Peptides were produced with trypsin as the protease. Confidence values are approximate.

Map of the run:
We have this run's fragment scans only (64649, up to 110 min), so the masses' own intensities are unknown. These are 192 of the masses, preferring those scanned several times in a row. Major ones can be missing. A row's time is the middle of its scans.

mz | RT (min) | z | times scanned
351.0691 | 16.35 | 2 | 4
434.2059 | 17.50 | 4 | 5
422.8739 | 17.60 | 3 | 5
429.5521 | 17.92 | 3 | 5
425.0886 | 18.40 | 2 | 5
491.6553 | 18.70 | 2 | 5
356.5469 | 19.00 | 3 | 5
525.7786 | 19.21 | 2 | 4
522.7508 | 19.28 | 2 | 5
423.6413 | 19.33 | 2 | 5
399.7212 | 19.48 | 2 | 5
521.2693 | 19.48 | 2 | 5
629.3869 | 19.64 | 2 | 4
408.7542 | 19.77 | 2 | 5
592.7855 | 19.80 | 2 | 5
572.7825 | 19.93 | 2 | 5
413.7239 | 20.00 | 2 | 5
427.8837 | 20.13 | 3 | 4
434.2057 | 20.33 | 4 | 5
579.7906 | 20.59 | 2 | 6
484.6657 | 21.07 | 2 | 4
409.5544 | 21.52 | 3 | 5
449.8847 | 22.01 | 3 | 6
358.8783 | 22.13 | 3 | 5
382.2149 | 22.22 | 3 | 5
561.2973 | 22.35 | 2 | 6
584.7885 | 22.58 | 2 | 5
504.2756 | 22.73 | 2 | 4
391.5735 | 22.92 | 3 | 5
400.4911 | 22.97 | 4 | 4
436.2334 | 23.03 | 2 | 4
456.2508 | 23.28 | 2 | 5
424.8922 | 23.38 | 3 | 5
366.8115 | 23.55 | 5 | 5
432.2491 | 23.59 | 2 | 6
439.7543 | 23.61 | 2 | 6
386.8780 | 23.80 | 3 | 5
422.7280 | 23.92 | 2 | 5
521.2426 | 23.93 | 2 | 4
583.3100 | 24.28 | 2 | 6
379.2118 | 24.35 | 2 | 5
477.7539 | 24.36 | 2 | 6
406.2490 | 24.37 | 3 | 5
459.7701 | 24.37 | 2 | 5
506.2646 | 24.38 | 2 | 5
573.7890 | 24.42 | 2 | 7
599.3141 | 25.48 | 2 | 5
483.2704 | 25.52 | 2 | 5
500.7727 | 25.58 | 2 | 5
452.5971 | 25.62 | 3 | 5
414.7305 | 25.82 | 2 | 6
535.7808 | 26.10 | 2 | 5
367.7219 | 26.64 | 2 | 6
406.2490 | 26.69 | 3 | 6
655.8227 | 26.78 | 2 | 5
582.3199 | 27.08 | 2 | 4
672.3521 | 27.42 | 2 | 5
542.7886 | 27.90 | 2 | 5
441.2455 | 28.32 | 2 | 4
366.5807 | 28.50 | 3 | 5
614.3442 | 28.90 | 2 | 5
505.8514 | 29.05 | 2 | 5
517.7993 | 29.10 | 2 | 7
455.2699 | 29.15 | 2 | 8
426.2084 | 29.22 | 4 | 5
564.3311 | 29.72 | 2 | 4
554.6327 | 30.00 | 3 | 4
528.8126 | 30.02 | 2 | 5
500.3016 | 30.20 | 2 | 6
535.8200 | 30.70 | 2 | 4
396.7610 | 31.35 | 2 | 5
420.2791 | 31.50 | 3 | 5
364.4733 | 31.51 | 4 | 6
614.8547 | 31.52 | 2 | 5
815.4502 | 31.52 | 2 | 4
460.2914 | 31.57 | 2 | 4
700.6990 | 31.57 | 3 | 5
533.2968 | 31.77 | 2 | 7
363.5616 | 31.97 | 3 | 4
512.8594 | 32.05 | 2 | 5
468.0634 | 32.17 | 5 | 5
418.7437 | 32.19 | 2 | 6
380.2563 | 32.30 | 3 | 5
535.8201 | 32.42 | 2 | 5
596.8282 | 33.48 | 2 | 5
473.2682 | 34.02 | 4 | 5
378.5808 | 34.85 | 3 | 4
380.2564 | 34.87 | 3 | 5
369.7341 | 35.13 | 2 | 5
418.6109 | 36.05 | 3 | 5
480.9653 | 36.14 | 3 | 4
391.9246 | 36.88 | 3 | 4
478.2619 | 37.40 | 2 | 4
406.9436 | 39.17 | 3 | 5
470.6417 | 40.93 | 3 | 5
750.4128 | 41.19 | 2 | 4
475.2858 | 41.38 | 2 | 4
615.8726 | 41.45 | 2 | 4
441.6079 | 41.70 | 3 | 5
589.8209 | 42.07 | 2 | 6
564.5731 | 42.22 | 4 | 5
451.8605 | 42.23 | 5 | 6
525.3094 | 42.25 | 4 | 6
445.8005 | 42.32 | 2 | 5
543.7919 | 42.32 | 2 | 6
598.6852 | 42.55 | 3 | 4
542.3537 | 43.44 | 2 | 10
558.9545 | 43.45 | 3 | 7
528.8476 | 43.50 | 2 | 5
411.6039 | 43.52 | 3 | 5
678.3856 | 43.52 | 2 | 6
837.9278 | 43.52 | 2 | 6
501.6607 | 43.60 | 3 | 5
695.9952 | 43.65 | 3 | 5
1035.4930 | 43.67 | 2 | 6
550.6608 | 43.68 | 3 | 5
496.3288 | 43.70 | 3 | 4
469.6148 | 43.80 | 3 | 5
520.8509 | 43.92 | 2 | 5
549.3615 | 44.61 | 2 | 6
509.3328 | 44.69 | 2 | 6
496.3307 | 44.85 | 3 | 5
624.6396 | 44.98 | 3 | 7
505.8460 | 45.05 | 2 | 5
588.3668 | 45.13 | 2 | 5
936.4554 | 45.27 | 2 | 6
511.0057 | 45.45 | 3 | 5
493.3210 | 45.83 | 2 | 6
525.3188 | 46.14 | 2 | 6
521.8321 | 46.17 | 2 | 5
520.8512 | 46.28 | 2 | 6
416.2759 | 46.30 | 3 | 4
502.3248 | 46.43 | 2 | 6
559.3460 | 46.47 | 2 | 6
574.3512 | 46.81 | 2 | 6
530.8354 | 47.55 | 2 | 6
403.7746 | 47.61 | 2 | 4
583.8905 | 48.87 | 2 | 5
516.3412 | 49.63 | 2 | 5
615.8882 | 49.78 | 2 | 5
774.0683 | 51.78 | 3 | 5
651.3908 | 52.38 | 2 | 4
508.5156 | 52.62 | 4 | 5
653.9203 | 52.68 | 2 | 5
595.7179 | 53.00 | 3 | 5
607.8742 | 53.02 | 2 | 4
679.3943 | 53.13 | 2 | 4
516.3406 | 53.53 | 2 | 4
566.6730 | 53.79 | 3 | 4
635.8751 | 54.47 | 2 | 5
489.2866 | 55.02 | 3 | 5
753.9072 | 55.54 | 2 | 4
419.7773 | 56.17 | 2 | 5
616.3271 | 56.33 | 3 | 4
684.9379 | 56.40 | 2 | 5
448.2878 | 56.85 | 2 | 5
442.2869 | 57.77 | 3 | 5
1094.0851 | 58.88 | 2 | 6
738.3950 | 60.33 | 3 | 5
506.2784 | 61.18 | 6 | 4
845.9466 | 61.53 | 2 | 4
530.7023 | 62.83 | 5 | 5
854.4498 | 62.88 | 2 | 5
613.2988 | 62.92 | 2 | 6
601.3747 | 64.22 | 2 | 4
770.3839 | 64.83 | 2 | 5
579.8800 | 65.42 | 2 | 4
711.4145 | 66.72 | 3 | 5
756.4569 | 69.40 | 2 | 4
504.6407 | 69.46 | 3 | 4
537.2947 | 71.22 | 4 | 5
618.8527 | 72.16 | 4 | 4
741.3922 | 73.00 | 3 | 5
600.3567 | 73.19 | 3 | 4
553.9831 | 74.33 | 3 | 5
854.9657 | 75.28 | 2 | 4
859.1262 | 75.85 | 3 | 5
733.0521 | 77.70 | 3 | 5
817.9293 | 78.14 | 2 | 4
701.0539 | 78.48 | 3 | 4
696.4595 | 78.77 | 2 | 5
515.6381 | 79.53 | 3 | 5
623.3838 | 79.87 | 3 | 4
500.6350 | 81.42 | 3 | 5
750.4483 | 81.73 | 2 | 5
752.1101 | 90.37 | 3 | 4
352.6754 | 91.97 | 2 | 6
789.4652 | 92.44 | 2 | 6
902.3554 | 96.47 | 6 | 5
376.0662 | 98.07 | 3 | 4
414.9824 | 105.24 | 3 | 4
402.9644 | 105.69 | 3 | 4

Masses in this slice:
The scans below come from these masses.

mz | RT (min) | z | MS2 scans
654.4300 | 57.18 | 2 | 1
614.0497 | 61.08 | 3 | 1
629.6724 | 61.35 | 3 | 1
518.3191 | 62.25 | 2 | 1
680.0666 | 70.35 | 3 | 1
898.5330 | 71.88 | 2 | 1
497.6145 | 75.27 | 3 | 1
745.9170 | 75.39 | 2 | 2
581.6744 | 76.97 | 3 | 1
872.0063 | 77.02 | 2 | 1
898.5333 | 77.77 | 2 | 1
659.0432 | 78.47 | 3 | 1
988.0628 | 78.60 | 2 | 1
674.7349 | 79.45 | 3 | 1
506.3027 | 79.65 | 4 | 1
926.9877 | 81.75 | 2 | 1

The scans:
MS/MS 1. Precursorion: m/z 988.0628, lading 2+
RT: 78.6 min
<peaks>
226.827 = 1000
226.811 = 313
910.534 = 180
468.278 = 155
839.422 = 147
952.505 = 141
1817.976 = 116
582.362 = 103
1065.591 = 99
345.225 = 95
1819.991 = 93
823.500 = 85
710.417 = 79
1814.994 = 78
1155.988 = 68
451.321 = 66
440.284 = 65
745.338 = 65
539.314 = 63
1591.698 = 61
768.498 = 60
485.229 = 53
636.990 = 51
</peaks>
Proposed peptide: [TMTpro]-YAGQDLISLQMK[TMTpro], probability 0.99
Interpreted peaks: 451.321: y1, 582.362: y2, 710.417: y3, 823.500: y4, 910.534: y5, 468.278: b1, 539.314: b2, 839.422: b5, 952.505: b6, 1065.591: b7, 440.284: a1

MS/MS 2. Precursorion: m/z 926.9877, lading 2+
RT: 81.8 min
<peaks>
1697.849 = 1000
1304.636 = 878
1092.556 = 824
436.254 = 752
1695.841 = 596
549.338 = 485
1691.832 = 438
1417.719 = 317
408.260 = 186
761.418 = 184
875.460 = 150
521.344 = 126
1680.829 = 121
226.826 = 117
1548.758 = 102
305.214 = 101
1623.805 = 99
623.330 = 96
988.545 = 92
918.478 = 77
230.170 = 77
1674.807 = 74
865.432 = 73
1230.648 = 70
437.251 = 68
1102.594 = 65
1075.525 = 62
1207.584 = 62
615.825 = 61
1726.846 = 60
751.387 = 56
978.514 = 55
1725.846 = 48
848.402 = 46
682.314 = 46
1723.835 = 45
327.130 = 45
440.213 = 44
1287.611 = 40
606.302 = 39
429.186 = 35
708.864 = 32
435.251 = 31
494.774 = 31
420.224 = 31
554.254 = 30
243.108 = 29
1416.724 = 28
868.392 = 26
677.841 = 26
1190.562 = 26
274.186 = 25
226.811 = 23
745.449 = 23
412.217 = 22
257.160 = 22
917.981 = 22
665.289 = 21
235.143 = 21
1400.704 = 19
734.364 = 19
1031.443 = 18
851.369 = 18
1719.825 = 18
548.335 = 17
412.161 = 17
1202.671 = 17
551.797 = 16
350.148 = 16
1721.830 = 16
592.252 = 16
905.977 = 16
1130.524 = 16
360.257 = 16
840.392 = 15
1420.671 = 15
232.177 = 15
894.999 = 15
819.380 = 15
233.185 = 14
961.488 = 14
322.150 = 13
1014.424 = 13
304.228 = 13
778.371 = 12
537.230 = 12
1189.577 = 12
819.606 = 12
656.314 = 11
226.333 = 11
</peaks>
Proposed peptide: [TMTpro]-MLPDNINQWYVR, probability 0.99
Interpreted peaks: 274.186: y2, 437.251: y3, 623.330: y4, 751.387: y5, 865.432: y6, 978.514: y7, 1092.556: y8, 1207.584: y9, 1304.636: y10, 1417.719: y11, 436.254: b1, 549.338: b2, 761.418: b4, 875.460: b5, 988.545: b6, 1102.594: b7, 1230.648: b8, 1416.724: b9, 257.160: y2-NH3, 420.224: y3-NH3, 606.302: y4-NH3, 734.364: y5-NH3, 848.402: y6-NH3, 961.488: y7-NH3, 1075.525: y8-NH3, 1189.577: y9-H2O, 1190.562: y9-NH3, 1287.611: y10-NH3, 1400.704: y11-NH3, 408.260: a1, 521.344: a2, 917.981: precursor-H2O²⁺, 918.478: precursor-NH3²⁺, 243.108: NQ internal, 327.130: PDN internal, 350.148: WY internal, 429.186: NQW internal, 440.213: LPDN internal, 554.254: PDNIN internal, 592.252: NQWY internal, 682.314: PDNINQ internal, 305.214: intact tag

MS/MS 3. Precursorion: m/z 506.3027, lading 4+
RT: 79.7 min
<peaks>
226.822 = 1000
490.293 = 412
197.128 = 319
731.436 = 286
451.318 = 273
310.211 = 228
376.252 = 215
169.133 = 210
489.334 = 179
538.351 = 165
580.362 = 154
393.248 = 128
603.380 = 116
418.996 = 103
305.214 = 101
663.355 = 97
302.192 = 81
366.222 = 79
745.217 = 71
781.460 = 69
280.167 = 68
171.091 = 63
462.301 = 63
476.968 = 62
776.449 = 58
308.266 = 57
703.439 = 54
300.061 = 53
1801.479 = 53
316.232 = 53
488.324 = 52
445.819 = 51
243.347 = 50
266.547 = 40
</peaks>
Proposed peptide: [TMTpro]-ANLQPVLITGMEK[TMTpro], probability 0.99
Interpreted peaks: 451.318: y1, 580.362: y2, 376.252: b1, 490.293: b2, 603.380: b3, 731.436: b4, 462.301: a2, 703.439: a4, 310.211: PVL internal, 305.214: intact tag

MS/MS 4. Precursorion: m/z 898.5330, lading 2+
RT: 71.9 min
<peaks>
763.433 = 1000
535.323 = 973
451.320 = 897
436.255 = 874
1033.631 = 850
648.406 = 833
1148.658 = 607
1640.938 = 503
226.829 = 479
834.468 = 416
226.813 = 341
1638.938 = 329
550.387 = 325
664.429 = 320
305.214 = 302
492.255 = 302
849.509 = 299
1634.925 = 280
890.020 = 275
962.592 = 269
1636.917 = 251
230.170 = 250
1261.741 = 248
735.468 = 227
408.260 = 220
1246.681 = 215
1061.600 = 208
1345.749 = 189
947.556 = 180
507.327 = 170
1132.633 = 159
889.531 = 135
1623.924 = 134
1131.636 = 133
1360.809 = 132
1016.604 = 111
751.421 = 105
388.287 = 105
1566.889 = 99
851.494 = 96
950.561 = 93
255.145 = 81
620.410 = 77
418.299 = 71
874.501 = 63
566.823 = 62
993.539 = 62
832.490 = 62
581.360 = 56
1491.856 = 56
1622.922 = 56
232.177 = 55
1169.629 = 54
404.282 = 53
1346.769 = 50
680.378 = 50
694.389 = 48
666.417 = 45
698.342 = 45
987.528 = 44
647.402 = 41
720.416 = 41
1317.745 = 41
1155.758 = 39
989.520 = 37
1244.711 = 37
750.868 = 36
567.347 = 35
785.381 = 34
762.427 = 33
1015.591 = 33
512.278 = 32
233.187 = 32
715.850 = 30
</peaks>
Proposed peptide: [TMTpro]-MVIN[Deamidated]ALNANVK[TMTpro], probability 0.99
Interpreted peaks: 451.320: y1, 550.387: y2, 664.429: y3, 735.468: y4, 849.509: y5, 962.592: y6, 1033.631: y7, 1148.658: y8, 1261.741: y9, 1360.809: y10, 436.255: b1, 535.323: b2, 648.406: b3, 763.433: b4, 834.468: b5, 947.556: b6, 1061.600: b7, 1132.633: b8, 1246.681: b9, 1345.749: b10, 647.402: y3-NH3, 832.490: y5-NH3, 1016.604: y7-NH3, 1131.636: y8-NH3, 1244.711: y9-NH3, 408.260: a1, 507.327: a2, 620.410: a3, 1317.745: a10, 889.531: precursor-H2O²⁺, 890.020: precursor-NH3²⁺, 305.214: intact tag

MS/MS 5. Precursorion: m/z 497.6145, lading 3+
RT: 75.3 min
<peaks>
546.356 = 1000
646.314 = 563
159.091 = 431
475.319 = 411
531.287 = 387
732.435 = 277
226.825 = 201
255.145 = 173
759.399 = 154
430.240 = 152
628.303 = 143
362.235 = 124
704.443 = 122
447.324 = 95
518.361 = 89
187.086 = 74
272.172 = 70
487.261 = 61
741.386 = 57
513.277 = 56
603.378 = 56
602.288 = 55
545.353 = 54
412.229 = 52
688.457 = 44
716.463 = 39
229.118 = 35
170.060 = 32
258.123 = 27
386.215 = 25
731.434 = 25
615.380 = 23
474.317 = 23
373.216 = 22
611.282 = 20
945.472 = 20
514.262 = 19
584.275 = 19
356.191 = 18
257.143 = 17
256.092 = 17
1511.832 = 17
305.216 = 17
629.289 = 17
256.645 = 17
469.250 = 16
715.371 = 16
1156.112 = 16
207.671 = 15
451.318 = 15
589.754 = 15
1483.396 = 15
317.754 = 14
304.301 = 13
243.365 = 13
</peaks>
Proposed peptide: [TMTpro]-GLAWLDTGTPR, probability 0.99
Interpreted peaks: 272.172: y2, 373.216: y3, 430.240: y4, 531.287: y5, 646.314: y6, 759.399: y7, 945.472: y8, 362.235: b1, 475.319: b2, 546.356: b3, 732.435: b4, 255.145: y2-NH3, 356.191: y3-NH3, 412.229: y4-H2O, 513.277: y5-H2O, 514.262: y5-NH3, 257.143: y5-H2O²⁺, 628.303: y6-H2O, 629.289: y6-NH3, 741.386: y7-H2O, 447.324: a2, 518.361: a3, 704.443: a4, 229.118: LD internal, 258.123: AW internal, 159.091: imm. W, 305.216: intact tag

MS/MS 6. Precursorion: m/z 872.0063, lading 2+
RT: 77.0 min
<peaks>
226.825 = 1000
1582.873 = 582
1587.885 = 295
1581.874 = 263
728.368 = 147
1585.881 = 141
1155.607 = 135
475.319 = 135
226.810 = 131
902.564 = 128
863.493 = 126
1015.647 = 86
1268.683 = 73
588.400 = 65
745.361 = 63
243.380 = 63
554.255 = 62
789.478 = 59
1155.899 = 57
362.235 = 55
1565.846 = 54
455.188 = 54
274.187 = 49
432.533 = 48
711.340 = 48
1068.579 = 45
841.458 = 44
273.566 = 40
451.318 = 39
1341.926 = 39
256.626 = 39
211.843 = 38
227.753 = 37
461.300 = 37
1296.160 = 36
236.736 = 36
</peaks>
Proposed peptide: [TMTpro]-GLISNILPNNEVR, probability 0.50; alternatively [TMTpro]-GLISNIIPNNEVR, probability 0.50
Leucine and isoleucine cannot be told apart here.
Interpreted peaks, assuming the first: 274.187: y2, 728.368: y6, 841.458: y7, 1068.579: y9, 1155.607: y10, 1268.683: y11, 362.235: b1, 475.319: b2, 588.400: b3, 789.478: b5, 902.564: b6, 1015.647: b7, 711.340: y6-NH3, 863.493: precursor-NH3²⁺, 455.188: PNNE internal, 554.255: PNNEV internal

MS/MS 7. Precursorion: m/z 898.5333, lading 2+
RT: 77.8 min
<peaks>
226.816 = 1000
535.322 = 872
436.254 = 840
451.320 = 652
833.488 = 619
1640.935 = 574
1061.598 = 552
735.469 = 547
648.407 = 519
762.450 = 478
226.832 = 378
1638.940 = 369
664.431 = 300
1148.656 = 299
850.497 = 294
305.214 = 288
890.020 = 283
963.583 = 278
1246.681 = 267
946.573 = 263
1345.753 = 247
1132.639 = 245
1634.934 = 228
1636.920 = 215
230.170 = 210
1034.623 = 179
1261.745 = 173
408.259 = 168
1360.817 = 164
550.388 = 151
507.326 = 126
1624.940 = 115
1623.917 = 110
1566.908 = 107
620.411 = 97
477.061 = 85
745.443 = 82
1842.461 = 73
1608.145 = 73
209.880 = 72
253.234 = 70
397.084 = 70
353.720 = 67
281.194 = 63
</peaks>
The same precursor as scan 4, but 6 min later. A modification may sit on another residue here, which would move the fragments between the two sites. Recurring here: that scan's b10, y1, y2, y3, y4, y8, y9 and y10.
Proposed peptide: [TMTpro]-MVINALN[Deamidated]ANVK[TMTpro], probability 0.99
Interpreted peaks: 451.320: y1, 550.388: y2, 664.431: y3, 735.469: y4, 850.497: y5, 963.583: y6, 1034.623: y7, 1148.656: y8, 1261.745: y9, 1360.817: y10, 436.254: b1, 535.322: b2, 648.407: b3, 762.450: b4, 833.488: b5, 946.573: b6, 1061.598: b7, 1132.639: b8, 1246.681: b9, 1345.753: b10, 408.259: a1, 507.326: a2, 620.411: a3, 890.020: precursor-NH3²⁺, 305.214: intact tag

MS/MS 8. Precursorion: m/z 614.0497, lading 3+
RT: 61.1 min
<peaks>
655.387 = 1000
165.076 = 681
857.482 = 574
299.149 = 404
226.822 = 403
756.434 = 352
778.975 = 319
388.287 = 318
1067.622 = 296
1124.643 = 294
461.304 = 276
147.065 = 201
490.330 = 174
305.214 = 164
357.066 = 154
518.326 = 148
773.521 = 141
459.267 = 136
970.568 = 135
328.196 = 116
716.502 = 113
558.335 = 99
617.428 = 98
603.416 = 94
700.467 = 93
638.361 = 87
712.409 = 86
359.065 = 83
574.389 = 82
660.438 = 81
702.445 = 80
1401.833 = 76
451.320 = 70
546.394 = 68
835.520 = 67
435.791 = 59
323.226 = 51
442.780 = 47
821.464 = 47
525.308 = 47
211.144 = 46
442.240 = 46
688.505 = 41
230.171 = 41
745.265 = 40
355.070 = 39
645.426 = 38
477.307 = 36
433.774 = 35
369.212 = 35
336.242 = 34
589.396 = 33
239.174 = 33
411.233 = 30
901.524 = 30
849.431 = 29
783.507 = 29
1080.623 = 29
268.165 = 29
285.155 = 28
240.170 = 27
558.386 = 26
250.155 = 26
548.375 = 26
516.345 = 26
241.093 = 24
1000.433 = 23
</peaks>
Proposed peptide: VAIK[TMTpro]GPLTTPVGGGIR, probability 0.99
Interpreted peaks: 459.267: y5, 558.335: y6, 655.387: y7, 328.196: y7²⁺, 756.434: y8, 857.482: y9, 970.568: y10, 1067.622: y11, 1124.643: y12, 778.975: y13²⁺, 835.520: y14²⁺, 716.502: b4, 773.521: b5, 435.791: b6²⁺, 442.240: y5-NH3, 638.361: y7-NH3, 525.308: y11-H2O²⁺, 688.505: a4, 211.144: PL internal, 268.165: GPL internal, 285.155: GGGI internal, 369.212: GPLT internal, 490.330: K[TMTpro]G internal, 546.394: IK[TMTpro] internal, 603.416: IK[TMTpro]G internal, 617.428: AIK[TMTpro] internal, 700.467: IK[TMTpro]GP internal, 305.214: intact tag

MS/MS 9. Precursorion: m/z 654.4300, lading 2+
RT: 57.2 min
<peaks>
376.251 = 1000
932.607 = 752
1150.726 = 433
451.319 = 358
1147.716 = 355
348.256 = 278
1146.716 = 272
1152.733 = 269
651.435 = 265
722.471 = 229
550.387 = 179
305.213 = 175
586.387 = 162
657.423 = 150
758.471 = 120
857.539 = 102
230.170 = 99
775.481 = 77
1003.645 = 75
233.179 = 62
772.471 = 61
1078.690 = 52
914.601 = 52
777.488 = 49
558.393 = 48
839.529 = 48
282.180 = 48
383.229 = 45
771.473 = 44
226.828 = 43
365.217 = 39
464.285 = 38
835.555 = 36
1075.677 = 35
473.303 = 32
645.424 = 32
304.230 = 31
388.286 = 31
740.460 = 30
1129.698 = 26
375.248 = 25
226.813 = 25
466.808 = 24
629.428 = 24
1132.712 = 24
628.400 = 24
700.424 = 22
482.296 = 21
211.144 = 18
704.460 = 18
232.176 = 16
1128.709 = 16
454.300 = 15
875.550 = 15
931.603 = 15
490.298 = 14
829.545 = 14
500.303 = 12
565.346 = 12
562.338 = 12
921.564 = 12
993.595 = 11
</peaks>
Proposed peptide: [TMTpro]-APLATVK[TMTpro], probability 0.99
Interpreted peaks: 451.319: y1, 550.387: y2, 651.435: y3, 722.471: y4, 835.555: y5, 932.607: y6, 466.808: y6²⁺, 376.251: b1, 473.303: b2, 586.387: b3, 657.423: b4, 758.471: b5, 857.539: b6, 704.460: y4-H2O, 914.601: y6-H2O, 740.460: b5-H2O, 839.529: b6-H2O, 348.256: a1, 558.393: a3, 629.428: a4, 829.545: a6, 645.424: precursor-H2O²⁺, 211.144: PL internal, 282.180: PLA internal, 383.229: PLAT internal, 482.296: PLATV internal, 305.213: intact tag

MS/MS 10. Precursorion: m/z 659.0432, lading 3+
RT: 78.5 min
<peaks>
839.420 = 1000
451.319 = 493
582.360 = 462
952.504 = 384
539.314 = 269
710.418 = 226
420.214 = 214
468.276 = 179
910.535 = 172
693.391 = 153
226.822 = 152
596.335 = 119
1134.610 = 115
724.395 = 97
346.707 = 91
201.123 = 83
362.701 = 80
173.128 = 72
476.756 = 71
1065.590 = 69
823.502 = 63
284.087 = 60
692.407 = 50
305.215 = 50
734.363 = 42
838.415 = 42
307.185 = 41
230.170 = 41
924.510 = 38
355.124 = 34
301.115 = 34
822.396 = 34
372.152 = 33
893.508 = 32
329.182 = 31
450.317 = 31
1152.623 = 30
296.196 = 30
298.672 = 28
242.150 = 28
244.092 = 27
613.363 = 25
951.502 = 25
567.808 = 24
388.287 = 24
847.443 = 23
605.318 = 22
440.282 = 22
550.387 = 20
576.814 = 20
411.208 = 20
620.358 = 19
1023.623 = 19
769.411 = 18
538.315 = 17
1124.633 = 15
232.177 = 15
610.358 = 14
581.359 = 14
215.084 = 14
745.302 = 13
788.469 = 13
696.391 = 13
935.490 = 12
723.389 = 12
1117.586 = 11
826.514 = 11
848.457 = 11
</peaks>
Same neutral mass as scan 1, at another charge and at about the same time. The peaks in common include scan 1's b5, b6, b7, y1, y2, y3, y4 and y5.
Proposed peptide: [TMTpro]-YAGQDLISLQMK[TMTpro], probability 0.99
Interpreted peaks: 451.319: y1, 582.360: y2, 710.418: y3, 823.502: y4, 910.535: y5, 1023.623: y6, 468.276: b1, 539.314: b2, 596.335: b3, 724.395: b4, 839.420: b5, 952.504: b6, 1065.590: b7, 1152.623: b8, 692.407: y3-H2O, 693.391: y3-NH3, 893.508: y5-NH3, 822.396: b5-NH3, 1134.610: b8-H2O, 440.282: a1, 924.510: a6, 1124.633: a8, 173.128: IS-CO internal, 201.123: IS internal, 242.150: LQ internal, 244.092: QD internal, 301.115: GQD internal, 329.182: SLQ internal, 372.152: AGQD internal, 305.215: intact tag

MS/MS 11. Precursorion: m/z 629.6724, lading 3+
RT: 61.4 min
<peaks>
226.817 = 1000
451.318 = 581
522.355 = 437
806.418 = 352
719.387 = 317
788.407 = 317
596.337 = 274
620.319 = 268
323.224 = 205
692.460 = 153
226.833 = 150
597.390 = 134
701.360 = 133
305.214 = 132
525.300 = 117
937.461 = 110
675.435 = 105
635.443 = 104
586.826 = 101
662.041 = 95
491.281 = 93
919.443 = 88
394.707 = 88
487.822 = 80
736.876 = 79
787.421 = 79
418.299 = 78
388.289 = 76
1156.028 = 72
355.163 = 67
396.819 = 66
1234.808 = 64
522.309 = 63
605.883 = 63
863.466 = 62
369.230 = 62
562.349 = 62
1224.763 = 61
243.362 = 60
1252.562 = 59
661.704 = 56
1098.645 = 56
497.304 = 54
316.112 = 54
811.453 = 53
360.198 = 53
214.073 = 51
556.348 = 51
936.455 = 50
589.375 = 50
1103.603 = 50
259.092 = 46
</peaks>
Proposed peptide: [TMTpro]-ADEVSMEEGLAK[TMTpro], probability 0.99
Interpreted peaks: 451.318: y1, 522.355: y2, 635.443: y3, 692.460: y4, 491.281: b2, 620.319: b3, 719.387: b4, 806.418: b5, 937.461: b6, 1252.562: b9, 675.435: y4-NH3, 788.407: b5-H2O, 919.443: b6-H2O, 259.092: EE internal, 316.112: EEG internal, 305.214: intact tag

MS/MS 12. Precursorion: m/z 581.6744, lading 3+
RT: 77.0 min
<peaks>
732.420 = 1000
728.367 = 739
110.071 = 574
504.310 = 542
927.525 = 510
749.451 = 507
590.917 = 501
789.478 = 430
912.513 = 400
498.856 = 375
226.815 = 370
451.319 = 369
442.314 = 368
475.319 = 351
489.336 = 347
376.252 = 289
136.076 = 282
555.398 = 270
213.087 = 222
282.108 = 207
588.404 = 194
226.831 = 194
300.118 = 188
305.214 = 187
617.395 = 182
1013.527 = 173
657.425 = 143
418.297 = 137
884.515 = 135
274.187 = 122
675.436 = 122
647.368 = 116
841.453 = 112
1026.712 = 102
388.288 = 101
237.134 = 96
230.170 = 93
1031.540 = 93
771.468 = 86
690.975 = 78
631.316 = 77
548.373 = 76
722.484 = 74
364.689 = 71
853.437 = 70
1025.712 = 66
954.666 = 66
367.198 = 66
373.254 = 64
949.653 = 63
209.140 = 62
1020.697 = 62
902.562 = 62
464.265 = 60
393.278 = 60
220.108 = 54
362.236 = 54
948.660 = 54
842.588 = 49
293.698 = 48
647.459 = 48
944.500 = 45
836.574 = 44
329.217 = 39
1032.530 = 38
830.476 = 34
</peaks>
Proposed peptide: [TMTpro]-GLISNILPNNEVR, probability 0.50; alternatively [TMTpro]-GLISNIIPNNEVR, probability 0.50
Leucine and isoleucine cannot be told apart here.
Interpreted peaks, assuming the first: 274.187: y2, 631.316: y5, 728.367: y6, 364.689: y6²⁺, 841.453: y7, 362.236: b1, 475.319: b2, 588.404: b3, 675.436: b4, 789.478: b5, 902.562: b6, 657.425: b4-H2O, 771.468: b5-H2O, 305.214: intact tag

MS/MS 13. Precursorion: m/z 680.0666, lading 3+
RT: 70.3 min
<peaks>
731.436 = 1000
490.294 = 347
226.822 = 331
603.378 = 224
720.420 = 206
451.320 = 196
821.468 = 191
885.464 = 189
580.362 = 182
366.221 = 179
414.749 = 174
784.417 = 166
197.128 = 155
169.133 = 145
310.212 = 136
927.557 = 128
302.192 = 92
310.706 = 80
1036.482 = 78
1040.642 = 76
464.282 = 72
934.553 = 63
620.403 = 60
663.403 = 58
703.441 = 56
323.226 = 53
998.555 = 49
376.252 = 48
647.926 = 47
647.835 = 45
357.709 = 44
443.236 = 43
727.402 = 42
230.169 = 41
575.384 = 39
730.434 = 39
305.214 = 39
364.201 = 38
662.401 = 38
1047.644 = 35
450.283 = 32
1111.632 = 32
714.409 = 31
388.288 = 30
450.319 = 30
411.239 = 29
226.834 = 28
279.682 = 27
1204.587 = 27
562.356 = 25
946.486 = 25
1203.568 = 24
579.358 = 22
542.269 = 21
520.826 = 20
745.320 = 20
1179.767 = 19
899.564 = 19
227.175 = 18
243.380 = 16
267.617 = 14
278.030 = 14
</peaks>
Relative to scan 3, this peptide measures about 16.00 Da heavier. Shared peaks include that scan's b1, b2, b3, b4, y1 and y2.
Proposed peptide: [TMTpro]-ANLQPVLITGM[Oxidation]EK[TMTpro], probability 0.99
Interpreted peaks: 451.320: y1, 580.362: y2, 727.402: y3, 364.201: y3²⁺, 784.417: y4, 885.464: y5, 443.236: y5²⁺, 998.555: y6, 1111.632: y7, 376.252: b1, 490.294: b2, 603.378: b3, 731.436: b4, 927.557: b6, 1040.642: b7, 562.356: y2-H2O, 663.403: y3-CH4SO, 720.420: y4-CH4SO, 821.468: y5-CH4SO, 411.239: y5-CH4SO²⁺, 934.553: y6-CH4SO, 714.409: b4-NH3, 575.384: a3, 703.441: a4, 899.564: a6, 169.133: PV-CO internal, 197.128: PV internal, 227.175: LI internal, 310.212: PVL internal, 305.214: intact tag

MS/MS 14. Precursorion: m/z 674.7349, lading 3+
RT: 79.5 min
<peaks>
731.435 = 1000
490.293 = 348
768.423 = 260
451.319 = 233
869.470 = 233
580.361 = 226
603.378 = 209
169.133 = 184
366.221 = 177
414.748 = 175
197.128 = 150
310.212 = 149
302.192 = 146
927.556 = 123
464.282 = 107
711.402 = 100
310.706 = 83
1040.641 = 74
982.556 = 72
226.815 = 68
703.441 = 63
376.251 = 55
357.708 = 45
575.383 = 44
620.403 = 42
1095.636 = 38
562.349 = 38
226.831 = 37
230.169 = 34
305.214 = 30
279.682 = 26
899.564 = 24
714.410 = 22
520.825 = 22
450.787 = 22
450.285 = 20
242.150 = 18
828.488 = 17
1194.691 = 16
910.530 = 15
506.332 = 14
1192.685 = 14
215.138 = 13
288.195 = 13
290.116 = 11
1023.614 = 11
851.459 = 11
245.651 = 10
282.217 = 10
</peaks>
Same neutral mass as scan 3, in a different charge state and at about the same time. The peaks in common include scan 3's b1, b2, b3, b4, y1 and y2.
Proposed peptide: [TMTpro]-ANLQPVLITGMEK[TMTpro], probability 0.99
Interpreted peaks: 451.319: y1, 580.361: y2, 711.402: y3, 768.423: y4, 869.470: y5, 982.556: y6, 1095.636: y7, 376.251: b1, 490.293: b2, 603.378: b3, 731.435: b4, 828.488: b5, 927.556: b6, 1040.641: b7, 562.349: y2-H2O, 851.459: y5-H2O, 714.410: b4-NH3, 910.530: b6-NH3, 1023.614: b7-NH3, 575.383: a3, 703.441: a4, 899.564: a6, 169.133: PV-CO internal, 197.128: PV internal, 215.138: IT internal, 242.150: LQ internal, 290.116: TGM internal, 310.212: PVL internal, 305.214: intact tag

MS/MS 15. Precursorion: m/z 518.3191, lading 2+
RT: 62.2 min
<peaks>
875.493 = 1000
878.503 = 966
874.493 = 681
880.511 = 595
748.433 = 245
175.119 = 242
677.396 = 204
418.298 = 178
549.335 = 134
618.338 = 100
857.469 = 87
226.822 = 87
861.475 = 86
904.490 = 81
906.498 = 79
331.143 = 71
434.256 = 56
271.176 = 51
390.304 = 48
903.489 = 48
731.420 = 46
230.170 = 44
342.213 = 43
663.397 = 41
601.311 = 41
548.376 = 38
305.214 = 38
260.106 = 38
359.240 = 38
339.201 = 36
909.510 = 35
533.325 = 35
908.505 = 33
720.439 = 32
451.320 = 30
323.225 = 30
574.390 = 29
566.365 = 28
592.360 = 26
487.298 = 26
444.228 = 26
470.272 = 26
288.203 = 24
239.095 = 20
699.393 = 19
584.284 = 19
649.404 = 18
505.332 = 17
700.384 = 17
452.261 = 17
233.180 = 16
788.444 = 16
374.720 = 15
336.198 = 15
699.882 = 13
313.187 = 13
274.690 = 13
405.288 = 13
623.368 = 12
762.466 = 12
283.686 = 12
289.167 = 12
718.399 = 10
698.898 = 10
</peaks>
Proposed peptide: [TMTpro]-IMGAALR, probability 0.98
Interpreted peaks: 175.119: y1, 288.203: y2, 359.240: y3, 487.298: y5, 618.338: y6, 418.298: b1, 549.335: b2, 677.396: b4, 748.433: b5, 271.176: y2-NH3, 342.213: y3-NH3, 470.272: y5-NH3, 601.311: y6-NH3, 390.304: a1, 649.404: a4, 720.439: a5, 260.106: MGA internal, 313.187: GAAL internal, 331.143: MGAA internal, 305.214: intact tag

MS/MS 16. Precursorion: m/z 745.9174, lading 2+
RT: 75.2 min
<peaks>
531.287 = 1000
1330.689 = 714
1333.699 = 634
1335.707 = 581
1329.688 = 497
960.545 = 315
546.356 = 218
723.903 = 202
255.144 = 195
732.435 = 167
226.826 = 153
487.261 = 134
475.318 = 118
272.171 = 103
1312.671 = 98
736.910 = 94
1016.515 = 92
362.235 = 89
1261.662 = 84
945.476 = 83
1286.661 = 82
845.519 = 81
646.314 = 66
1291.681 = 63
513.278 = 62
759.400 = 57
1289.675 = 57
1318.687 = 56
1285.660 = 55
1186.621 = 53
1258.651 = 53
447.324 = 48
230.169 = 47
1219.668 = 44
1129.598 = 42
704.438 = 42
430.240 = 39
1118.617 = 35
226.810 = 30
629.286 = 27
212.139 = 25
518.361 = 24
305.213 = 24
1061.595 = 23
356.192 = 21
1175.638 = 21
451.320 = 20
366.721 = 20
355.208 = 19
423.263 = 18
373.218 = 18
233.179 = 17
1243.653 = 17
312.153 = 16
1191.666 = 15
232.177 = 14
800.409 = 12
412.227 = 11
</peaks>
Same neutral mass as scan 5, in a different charge state and at about the same time. The peaks in common include scan 5's b4, y2, y3, y4, y5, y6, y7 and y8.
Proposed peptide: [TMTpro]-GLAWLDTGTPR, probability 0.99
Interpreted peaks: 272.171: y2, 373.218: y3, 430.240: y4, 531.287: y5, 646.314: y6, 759.400: y7, 945.476: y8, 1016.515: y9, 1129.598: y10, 362.235: b1, 475.318: b2, 546.356: b3, 732.435: b4, 845.519: b5, 960.545: b6, 1061.595: b7, 1118.617: b8, 1219.668: b9, 255.144: y2-NH3, 355.208: y3-H2O, 356.192: y3-NH3, 412.227: y4-H2O, 513.278: y5-H2O, 629.286: y6-NH3, 447.324: a2, 518.361: a3, 704.438: a4, 1191.666: a9, 736.910: precursor-H2O²⁺, 305.213: intact tag

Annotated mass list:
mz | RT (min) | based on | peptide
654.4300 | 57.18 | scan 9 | [TMTpro]-APLATVK[TMTpro]
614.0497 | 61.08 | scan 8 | VAIK[TMTpro]GPLTTPVGGGIR
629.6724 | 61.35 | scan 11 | [TMTpro]-ADEVSMEEGLAK[TMTpro]
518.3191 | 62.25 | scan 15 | [TMTpro]-IMGAALR
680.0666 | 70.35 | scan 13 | [TMTpro]-ANLQPVLITGM[Oxidation]EK[TMTpro]
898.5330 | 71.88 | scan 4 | [TMTpro]-MVIN[Deamidated]ALNANVK[TMTpro]
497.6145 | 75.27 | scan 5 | [TMTpro]-GLAWLDTGTPR
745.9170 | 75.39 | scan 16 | [TMTpro]-GLAWLDTGTPR
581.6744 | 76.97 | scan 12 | [TMTpro]-GLISNILPNNEVR (I or L uncertain)
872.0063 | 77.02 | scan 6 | [TMTpro]-GLISNILPNNEVR (I or L uncertain)
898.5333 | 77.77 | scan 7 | [TMTpro]-MVINALN[Deamidated]ANVK[TMTpro]
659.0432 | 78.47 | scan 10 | [TMTpro]-YAGQDLISLQMK[TMTpro]
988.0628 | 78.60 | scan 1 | [TMTpro]-YAGQDLISLQMK[TMTpro]
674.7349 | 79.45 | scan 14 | [TMTpro]-ANLQPVLITGMEK[TMTpro]
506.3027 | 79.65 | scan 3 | [TMTpro]-ANLQPVLITGMEK[TMTpro]
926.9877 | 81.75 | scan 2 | [TMTpro]-MLPDNINQWYVR